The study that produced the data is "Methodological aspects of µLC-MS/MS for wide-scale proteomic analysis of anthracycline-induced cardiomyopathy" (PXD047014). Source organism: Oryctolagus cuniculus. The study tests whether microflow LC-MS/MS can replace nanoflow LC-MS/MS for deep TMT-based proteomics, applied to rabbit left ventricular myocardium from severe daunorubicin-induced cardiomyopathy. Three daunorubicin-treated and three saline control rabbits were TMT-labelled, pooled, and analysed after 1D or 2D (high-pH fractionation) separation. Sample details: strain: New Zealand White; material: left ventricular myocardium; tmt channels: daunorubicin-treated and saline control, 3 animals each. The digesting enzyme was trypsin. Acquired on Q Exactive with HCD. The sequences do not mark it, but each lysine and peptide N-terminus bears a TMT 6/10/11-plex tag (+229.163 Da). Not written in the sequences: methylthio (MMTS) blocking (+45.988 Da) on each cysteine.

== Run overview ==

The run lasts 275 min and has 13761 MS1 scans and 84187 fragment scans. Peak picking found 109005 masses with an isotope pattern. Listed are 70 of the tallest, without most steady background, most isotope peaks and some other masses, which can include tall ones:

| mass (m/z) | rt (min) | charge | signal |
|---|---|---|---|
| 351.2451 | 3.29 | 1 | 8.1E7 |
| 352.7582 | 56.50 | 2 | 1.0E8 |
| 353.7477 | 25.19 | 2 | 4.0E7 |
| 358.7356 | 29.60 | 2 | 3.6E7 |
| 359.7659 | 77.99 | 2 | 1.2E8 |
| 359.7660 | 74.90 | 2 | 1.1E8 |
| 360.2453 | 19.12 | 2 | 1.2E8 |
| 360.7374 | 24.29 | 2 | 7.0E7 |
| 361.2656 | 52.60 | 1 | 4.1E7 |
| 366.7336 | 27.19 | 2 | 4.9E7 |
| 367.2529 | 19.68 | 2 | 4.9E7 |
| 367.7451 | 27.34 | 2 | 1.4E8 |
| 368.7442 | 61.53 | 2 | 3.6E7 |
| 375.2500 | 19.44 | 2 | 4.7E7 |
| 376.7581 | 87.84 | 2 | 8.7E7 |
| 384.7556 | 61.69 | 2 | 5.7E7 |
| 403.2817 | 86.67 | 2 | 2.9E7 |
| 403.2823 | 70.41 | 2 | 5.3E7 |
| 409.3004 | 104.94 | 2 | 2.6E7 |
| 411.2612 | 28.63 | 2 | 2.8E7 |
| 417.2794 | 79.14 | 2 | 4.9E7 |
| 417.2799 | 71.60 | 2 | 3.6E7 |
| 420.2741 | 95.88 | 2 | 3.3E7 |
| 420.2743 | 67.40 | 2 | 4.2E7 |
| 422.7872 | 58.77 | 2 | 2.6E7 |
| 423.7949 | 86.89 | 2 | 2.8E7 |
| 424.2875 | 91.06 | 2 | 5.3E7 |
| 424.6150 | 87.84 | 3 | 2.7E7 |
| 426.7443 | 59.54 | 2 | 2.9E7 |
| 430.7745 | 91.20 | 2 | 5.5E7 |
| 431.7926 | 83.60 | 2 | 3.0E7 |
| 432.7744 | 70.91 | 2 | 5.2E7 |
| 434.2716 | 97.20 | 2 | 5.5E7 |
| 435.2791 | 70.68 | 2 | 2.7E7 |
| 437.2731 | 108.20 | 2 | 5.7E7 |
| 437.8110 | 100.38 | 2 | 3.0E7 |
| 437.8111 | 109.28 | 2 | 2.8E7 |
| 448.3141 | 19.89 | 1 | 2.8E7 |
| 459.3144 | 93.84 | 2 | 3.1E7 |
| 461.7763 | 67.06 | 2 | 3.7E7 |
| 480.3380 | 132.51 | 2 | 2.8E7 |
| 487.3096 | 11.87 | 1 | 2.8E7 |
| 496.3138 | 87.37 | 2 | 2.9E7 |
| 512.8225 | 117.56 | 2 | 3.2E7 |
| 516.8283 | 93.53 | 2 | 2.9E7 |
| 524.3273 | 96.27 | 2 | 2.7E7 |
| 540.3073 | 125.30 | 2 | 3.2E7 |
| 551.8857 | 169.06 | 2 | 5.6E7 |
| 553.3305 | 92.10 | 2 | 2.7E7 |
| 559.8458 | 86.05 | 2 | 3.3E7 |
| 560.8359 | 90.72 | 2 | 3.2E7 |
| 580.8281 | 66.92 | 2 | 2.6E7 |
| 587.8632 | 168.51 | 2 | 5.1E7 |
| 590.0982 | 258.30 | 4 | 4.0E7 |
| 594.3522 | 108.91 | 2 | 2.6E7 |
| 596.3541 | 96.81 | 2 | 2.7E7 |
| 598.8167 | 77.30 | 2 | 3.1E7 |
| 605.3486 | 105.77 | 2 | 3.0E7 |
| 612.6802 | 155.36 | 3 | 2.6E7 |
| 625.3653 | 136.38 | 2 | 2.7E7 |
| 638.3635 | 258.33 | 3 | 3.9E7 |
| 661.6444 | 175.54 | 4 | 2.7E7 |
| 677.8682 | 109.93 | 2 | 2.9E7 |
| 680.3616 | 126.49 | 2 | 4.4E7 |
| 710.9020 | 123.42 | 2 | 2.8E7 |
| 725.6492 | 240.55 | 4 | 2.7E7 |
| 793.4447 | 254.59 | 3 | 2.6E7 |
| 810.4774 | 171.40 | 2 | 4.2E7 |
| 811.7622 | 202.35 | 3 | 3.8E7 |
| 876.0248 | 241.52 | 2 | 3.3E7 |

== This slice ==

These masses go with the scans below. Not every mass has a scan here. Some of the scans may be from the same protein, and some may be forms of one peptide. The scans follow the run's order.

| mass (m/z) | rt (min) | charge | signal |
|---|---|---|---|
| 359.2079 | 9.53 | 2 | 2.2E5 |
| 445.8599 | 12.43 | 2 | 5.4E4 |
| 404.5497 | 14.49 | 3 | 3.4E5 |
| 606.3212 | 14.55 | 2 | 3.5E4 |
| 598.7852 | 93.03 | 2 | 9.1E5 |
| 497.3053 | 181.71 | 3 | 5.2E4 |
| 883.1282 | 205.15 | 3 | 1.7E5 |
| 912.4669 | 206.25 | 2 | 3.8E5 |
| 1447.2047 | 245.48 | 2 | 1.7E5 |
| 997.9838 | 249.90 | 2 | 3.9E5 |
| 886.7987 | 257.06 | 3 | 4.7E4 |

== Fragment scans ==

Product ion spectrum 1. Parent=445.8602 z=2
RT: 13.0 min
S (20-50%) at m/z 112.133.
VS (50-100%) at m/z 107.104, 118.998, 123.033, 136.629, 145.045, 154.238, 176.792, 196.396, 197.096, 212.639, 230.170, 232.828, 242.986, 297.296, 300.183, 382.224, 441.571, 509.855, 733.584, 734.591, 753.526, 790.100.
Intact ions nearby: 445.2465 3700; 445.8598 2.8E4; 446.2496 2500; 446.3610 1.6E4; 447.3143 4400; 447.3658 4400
Peptide call: no confident match

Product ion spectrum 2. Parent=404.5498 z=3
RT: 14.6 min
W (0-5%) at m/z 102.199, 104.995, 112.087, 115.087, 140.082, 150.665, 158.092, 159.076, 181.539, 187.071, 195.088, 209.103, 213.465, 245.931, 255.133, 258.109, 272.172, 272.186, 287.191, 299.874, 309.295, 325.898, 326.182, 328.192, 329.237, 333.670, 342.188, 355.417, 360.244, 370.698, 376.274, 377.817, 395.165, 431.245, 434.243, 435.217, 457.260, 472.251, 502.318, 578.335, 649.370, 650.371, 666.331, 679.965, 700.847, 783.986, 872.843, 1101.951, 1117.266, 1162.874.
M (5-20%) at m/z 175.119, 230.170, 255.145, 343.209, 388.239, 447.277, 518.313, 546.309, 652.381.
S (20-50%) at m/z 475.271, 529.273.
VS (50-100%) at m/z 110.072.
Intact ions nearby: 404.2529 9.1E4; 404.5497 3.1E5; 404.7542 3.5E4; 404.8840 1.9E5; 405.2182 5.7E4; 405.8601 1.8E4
Peptide call: GTSAHGEAPR
Certainty: 0.99
Protein: Heterogeneous nuclear ribonucleoprotein L (HNRNPL, G1U3I5)
Fragment matches: y1 = 175.119; y2 = 272.172; y3 = 343.209; y4 = 472.251; y5 = 529.273; y6 = 666.331; y6²⁺ = 333.670; b1 = 287.191; b2 = 388.239; b3 = 475.271; b4 = 546.309; b5²⁺ = 342.188; b6²⁺ = 370.698; b7²⁺ = 435.217; y1-NH3 = 158.092; y2-NH3 = 255.145; y3-NH3 = 326.182; b3-H2O = 457.260; a2 = 360.244; a3 = 447.277; a4 = 518.313; int. SA = 159.076; int. GE = 187.071; int. HG = 195.088; int. AH = 209.103; int. GEA = 258.109; int. AHGE = 395.165; immonium H = 110.072; immonium R-NH3 = 112.087; tag ion = 230.170

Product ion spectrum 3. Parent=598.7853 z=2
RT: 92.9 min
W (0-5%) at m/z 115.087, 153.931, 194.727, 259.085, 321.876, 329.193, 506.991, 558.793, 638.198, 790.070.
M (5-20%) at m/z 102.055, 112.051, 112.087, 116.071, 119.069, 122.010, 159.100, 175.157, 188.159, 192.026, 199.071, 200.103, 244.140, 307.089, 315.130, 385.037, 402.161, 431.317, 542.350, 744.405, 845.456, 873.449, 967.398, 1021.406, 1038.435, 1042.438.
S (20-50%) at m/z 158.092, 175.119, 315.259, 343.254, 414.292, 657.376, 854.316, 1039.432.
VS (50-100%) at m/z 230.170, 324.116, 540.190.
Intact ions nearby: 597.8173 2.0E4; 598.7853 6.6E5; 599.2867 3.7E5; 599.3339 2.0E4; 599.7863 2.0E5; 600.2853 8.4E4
Peptide call: IAQDSECR
Certainty: 0.99
Protein: Heterogeneous nuclear ribonucleoprotein L (HNRNPL, G1U3I5)
Fragment matches: y1 = 175.119; y2 = 324.116; y4 = 540.190; y7 = 854.316; b1 = 343.254; b2 = 414.292; b3 = 542.350; b4 = 657.376; b5 = 744.405; b6 = 873.449; y1-NH3 = 158.092; y2-NH3 = 307.089; a1 = 315.259; a6 = 845.456; int. AQ = 200.103; int. AQD = 315.130; int. AQDS = 402.161; immonium E = 102.055; immonium R-NH3 = 112.087; tag ion = 230.170

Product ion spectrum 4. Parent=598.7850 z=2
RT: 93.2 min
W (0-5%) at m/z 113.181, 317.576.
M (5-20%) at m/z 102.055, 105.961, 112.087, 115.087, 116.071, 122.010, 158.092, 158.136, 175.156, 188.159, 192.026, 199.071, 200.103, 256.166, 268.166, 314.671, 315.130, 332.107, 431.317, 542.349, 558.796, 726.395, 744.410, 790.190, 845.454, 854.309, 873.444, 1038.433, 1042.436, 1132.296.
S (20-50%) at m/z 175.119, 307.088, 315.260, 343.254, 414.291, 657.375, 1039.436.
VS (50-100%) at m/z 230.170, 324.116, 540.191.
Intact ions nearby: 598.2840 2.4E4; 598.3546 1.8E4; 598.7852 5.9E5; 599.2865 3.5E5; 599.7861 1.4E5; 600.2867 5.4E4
Same precursor as scan 3 and at about the same time. The peaks in common include that scan's b3, b4, b5, b6, y1, y2, y4 and y7.
Peptide call: IAQDSECR
Certainty: 0.99
Protein: Heterogeneous nuclear ribonucleoprotein L (HNRNPL, G1U3I5)
Fragment matches: y1 = 175.119; y2 = 324.116; y4 = 540.191; y7 = 854.309; b1 = 343.254; b2 = 414.291; b3 = 542.349; b4 = 657.375; b5 = 744.410; b6 = 873.444; y1-NH3 = 158.092; y2-NH3 = 307.088; b5-H2O = 726.395; a1 = 315.260; a6 = 845.454; int. AQ = 200.103; int. AQD = 315.130; int. DSE = 332.107; immonium E = 102.055; immonium R-NH3 = 112.087; tag ion = 230.170

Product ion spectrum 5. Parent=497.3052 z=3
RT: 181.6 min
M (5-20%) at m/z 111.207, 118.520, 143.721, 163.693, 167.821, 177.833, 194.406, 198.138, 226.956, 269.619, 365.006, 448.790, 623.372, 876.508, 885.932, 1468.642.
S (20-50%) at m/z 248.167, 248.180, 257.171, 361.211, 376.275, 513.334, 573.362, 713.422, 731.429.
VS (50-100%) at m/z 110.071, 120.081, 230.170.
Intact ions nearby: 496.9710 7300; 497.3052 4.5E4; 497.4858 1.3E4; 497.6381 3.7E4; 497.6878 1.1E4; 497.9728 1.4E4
Peptide call: MLVGTVFHK
Certainty: 0.98
Protein: Serum paraoxonase/arylesterase 1 (PON1, P27170)
Fragment matches: y1 = 376.275; y2 = 513.334; y2²⁺ = 257.171; b1 = 361.211; b3 = 573.362; b5 = 731.429; b5-H2O = 713.422; immonium H = 110.071; immonium F = 120.081; tag ion = 230.170

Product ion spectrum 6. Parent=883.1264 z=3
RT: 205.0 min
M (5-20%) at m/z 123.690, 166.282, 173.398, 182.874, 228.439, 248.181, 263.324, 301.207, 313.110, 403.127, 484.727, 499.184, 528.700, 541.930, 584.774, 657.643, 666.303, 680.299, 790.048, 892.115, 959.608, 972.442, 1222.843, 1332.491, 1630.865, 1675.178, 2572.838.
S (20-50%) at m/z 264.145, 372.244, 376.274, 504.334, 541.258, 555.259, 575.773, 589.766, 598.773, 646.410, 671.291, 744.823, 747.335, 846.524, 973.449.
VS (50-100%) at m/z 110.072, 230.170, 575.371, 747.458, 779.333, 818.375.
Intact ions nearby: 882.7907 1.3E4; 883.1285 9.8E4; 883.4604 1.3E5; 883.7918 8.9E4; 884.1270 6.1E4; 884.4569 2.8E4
Peptide call: AAPCEAPGHSYESLLVTAAQK
Certainty: 0.99
Protein: Heterogeneous nuclear ribonucleoprotein L (HNRNPL, G1U3I5)
Fragment matches: y1 = 376.274; y2 = 504.334; y3 = 575.371; y4 = 646.410; y5 = 747.458; y6 = 846.524; y7 = 959.608; b1 = 301.207; b2 = 372.244; b5 = 747.335; b6 = 818.375; b8 = 972.442; b9²⁺ = 555.259; b10²⁺ = 598.773; b11²⁺ = 680.299; b12²⁺ = 744.823; b10-H2O²⁺ = 589.766; b13-H2O²⁺ = 779.333; immonium H = 110.072; tag ion = 230.170; b8 iso1 = 973.449

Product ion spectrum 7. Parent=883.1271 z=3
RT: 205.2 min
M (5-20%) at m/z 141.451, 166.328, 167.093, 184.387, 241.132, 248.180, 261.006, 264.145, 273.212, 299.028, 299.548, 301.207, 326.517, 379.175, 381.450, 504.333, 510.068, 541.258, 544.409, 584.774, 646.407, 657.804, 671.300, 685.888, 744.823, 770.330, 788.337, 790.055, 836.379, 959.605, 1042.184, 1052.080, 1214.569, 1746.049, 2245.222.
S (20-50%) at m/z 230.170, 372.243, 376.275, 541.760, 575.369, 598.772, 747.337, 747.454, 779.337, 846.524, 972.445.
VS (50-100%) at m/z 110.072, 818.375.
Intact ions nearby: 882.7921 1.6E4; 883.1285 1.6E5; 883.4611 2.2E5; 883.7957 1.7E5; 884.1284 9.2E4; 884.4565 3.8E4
Same precursor as scan 6 and at about the same time. Recurring here: that scan's b12²⁺, y1, y2, y3, y4, y5, y6 and y7.
Peptide call: AAPCEAPGHSYESLLVTAAQK
Certainty: 0.99
Protein: Heterogeneous nuclear ribonucleoprotein L (HNRNPL, G1U3I5)
Fragment matches: y1 = 376.275; y2 = 504.333; y3 = 575.369; y4 = 646.407; y5 = 747.454; y6 = 846.524; y7 = 959.605; b1 = 301.207; b2 = 372.243; b5 = 747.337; b6 = 818.375; b8 = 972.445; b10²⁺ = 598.772; b12²⁺ = 744.823; b13²⁺ = 788.337; b11-H2O²⁺ = 671.300; b13-H2O²⁺ = 779.337; a1 = 273.212; immonium H = 110.072; tag ion = 230.170

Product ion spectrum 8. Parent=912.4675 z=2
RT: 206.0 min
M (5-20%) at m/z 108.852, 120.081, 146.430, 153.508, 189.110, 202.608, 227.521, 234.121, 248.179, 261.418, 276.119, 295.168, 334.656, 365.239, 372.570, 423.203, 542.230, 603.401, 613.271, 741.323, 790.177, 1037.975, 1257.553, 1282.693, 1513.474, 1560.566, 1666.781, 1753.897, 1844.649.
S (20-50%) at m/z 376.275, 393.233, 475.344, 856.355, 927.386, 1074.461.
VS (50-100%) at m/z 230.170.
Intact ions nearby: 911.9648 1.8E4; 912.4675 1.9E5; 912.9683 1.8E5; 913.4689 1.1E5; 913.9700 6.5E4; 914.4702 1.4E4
Peptide call: YCAQDAFFQVK
Certainty: 0.99
Protein: Heterogeneous nuclear ribonucleoprotein L (HNRNPL, G1U3I5)
Fragment matches: y1 = 376.275; y2 = 475.344; y3 = 603.401; y9 = 1282.693; b1 = 393.233; b2 = 542.230; b3 = 613.271; b4 = 741.323; b5 = 856.355; b6 = 927.386; b7 = 1074.461; a1 = 365.239; int. FFQ = 423.203; immonium F = 120.081; tag ion = 230.170

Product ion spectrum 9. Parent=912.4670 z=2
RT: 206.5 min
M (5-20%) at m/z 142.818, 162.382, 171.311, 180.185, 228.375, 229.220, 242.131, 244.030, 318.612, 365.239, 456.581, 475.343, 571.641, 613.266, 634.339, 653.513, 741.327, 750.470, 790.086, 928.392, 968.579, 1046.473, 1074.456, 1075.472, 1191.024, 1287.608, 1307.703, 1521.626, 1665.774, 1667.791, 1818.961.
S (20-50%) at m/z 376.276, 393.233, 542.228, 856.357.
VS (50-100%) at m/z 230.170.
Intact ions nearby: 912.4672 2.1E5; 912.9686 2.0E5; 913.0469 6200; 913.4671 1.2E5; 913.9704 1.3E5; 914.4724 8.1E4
Same precursor as scan 8 and at about the same time. Recurring here: scan 8's b1, b2, b3, b4, b5, b7, y1 and y2.
Peptide call: YCAQDAFFQVK
Certainty: 0.99
Protein: Heterogeneous nuclear ribonucleoprotein L (HNRNPL, G1U3I5)
Fragment matches: y1 = 376.276; y2 = 475.343; y4 = 750.470; y6 = 968.579; b1 = 393.233; b2 = 542.228; b3 = 613.266; b4 = 741.327; b5 = 856.357; b7 = 1074.456; a1 = 365.239; tag ion = 230.170

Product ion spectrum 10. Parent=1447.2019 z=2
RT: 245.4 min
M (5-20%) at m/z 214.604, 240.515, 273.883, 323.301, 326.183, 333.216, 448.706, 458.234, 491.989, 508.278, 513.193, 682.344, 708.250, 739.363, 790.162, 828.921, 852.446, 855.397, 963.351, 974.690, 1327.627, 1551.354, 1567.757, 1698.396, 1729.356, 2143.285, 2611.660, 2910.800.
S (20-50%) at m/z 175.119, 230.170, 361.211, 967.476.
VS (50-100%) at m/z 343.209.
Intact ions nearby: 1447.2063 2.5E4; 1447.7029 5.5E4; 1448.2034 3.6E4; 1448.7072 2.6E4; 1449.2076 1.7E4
Peptide call: MFSSGIDLMDVGSDLLQPQGDDPAR
Certainty: 0.90
Protein: Heterogeneous nuclear ribonucleoprotein L (HNRNPL, G1U3I5)
Fragment matches: y1 = 175.119; y3 = 343.209; y4 = 458.234; y8 = 855.397; y15 = 1567.757; b1 = 361.211; b2 = 508.278; b4 = 682.344; b5 = 739.363; b6 = 852.446; b7 = 967.476; y3-NH3 = 326.183; a1 = 333.216; int. PQGDD = 513.193; tag ion = 230.170

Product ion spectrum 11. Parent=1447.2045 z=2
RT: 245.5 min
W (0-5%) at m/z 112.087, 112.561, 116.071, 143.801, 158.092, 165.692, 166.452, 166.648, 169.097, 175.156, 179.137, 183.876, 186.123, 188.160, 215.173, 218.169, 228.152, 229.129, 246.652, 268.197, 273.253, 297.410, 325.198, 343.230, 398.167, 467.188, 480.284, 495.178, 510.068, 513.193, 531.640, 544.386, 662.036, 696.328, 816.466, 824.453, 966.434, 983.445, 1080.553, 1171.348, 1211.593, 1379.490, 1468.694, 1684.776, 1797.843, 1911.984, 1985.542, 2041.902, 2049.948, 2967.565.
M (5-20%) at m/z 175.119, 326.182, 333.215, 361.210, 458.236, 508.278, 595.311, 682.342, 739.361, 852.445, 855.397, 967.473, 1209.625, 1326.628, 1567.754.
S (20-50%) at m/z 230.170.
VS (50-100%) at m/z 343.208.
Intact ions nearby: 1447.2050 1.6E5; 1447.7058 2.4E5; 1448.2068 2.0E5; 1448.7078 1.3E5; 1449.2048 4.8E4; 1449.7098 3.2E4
Same precursor as scan 10 and at about the same time. Recurring here: scan 10's b5, b6, b7, y1, y3, y4, y8 and y15.
Peptide call: MFSSGIDLMDVGSDLLQPQGDDPAR
Certainty: 0.99
Protein: Heterogeneous nuclear ribonucleoprotein L (HNRNPL, G1U3I5)
Fragment matches: y1 = 175.119; y3 = 343.208; y4 = 458.236; y8 = 855.397; y9 = 983.445; y11 = 1209.625; y14 = 1468.694; y15 = 1567.754; b1 = 361.210; b2 = 508.278; b3 = 595.311; b4 = 682.342; b5 = 739.361; b6 = 852.445; b7 = 967.473; b8 = 1080.553; b9 = 1211.593; b10 = 1326.628; b14 = 1684.776; b15 = 1797.843; y1-NH3 = 158.092; y2-NH3 = 229.129; y3-H2O = 325.198; y3-NH3 = 326.182; y9-NH3 = 966.434; a1 = 333.215; a2 = 480.284; a6 = 824.453; int. PA = 169.097; int. PQGD = 398.167; int. PQGDD = 513.193; immonium R-NH3 = 112.087; tag ion = 230.170

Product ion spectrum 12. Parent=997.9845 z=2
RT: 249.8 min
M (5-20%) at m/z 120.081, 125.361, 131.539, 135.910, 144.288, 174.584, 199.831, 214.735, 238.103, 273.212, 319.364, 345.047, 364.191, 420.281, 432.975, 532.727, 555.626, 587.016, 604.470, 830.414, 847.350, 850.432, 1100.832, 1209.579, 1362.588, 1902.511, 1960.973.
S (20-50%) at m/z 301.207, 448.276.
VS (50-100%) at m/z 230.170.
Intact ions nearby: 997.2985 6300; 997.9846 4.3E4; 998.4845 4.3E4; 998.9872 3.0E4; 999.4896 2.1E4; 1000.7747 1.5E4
Peptide call: AFWSEMVECFNK
Certainty: 0.90
Protein: Heterogeneous nuclear ribonucleoprotein L (HNRNPL, G1U3I5)
Fragment matches: b1 = 301.207; b2 = 448.276; b5 = 850.432; b8 = 1209.579; a1 = 273.212; a2 = 420.281; immonium F = 120.081; tag ion = 230.170

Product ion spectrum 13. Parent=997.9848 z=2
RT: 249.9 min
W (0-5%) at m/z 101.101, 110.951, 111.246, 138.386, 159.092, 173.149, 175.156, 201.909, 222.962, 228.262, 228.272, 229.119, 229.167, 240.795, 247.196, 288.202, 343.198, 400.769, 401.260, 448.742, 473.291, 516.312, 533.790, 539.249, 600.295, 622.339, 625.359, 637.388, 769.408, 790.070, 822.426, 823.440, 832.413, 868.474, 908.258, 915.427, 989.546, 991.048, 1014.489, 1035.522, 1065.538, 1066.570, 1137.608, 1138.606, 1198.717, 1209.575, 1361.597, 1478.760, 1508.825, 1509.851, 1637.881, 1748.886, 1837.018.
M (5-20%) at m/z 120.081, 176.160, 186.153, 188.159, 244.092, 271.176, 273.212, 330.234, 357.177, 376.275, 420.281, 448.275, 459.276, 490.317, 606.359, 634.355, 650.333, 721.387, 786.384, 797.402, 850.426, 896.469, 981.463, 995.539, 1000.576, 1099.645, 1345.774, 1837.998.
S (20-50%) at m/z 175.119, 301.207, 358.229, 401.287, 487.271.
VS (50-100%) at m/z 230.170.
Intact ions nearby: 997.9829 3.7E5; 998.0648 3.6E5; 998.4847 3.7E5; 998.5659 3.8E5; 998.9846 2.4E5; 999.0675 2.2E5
Same precursor as scan 12 and at about the same time. Shared peaks include that scan's b1, b2, b5 and b8.
Peptide call: AFWSEMVECFNK
Certainty: 0.99
Protein: Heterogeneous nuclear ribonucleoprotein L (HNRNPL, G1U3I5)
Fragment matches: y1 = 376.275; y2 = 490.317; y3 = 637.388; y4 = 786.384; y5 = 915.427; y6 = 1014.489; y9 = 1361.597; b1 = 301.207; b2 = 448.275; b3 = 634.355; b4 = 721.387; b5 = 850.426; b6 = 981.463; b8 = 1209.575; y2-NH3 = 473.291; b5-H2O = 832.413; a1 = 273.212; a2 = 420.281; a3 = 606.359; immonium F = 120.081; immonium W = 159.092; tag ion = 230.170
Probably co-isolated: QEYFVVAATLQDIIR (2+), giving y1 = 175.119; y2 = 288.202; y3 = 401.287; b2 = 487.271; y4 = 516.312; b3 = 650.333; b4 = 797.402; b5 = 896.469; b6 = 995.539; y9 = 1000.576; b7 = 1066.570; y10 = 1099.645; b8 = 1137.608; y11 = 1198.717; y12 = 1345.774; y14 = 1637.881

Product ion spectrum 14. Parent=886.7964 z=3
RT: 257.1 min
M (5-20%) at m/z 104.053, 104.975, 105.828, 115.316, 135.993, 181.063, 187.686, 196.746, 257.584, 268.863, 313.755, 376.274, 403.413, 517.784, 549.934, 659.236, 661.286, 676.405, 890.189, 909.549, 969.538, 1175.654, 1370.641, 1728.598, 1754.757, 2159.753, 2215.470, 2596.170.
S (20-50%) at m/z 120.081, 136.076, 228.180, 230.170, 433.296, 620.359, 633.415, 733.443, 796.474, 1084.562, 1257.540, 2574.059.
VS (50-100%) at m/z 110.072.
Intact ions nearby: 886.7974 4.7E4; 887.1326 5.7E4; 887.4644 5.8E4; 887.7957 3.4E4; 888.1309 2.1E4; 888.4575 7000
Peptide call: YNIICMEDLIHEIYTVGK
Certainty: 0.99
Protein: Large ribosomal subunit protein uL30 (A0AAG1W3S3)
Fragment matches: y1 = 376.274; y2 = 433.296; y4 = 633.415; y5 = 796.474; y6 = 909.549; y8 = 1175.654; b3 = 620.359; b4 = 733.443; b8 = 1257.540; b9 = 1370.641; immonium M = 104.053; immonium H = 110.072; immonium Y = 136.076; tag ion = 230.170

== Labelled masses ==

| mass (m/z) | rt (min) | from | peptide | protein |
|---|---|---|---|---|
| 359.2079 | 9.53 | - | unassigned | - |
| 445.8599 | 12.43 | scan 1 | unassigned | - |
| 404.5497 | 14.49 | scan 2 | GTSAHGEAPR | HNRNPL |
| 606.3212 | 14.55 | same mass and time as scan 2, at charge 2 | GTSAHGEAPR | HNRNPL |
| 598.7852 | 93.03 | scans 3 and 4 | IAQDSECR | HNRNPL |
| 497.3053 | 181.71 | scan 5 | MLVGTVFHK | PON1 |
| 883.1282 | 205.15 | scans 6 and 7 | AAPCEAPGHSYESLLVTAAQK | HNRNPL |
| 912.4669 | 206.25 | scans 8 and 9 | YCAQDAFFQVK | HNRNPL |
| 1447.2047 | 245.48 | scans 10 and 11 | MFSSGIDLMDVGSDLLQPQGDDPAR | HNRNPL |
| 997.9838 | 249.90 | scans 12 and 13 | AFWSEMVECFNK | HNRNPL |
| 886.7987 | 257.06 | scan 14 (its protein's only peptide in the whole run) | YNIICMEDLIHEIYTVGK | Large ribosomal subunit protein uL30 (A0AAG1W3S3) (rests on one peptide) |

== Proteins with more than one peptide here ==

- Scans 2, 3, 4, 6, 7, 8, 9, 10, 11, 12 and 13: 6 peptides of Heterogeneous nuclear ribonucleoprotein L (HNRNPL, G1U3I5). These scans cover residues 585-615, 634-653, 663-687 and 736-746 of its 763 residues.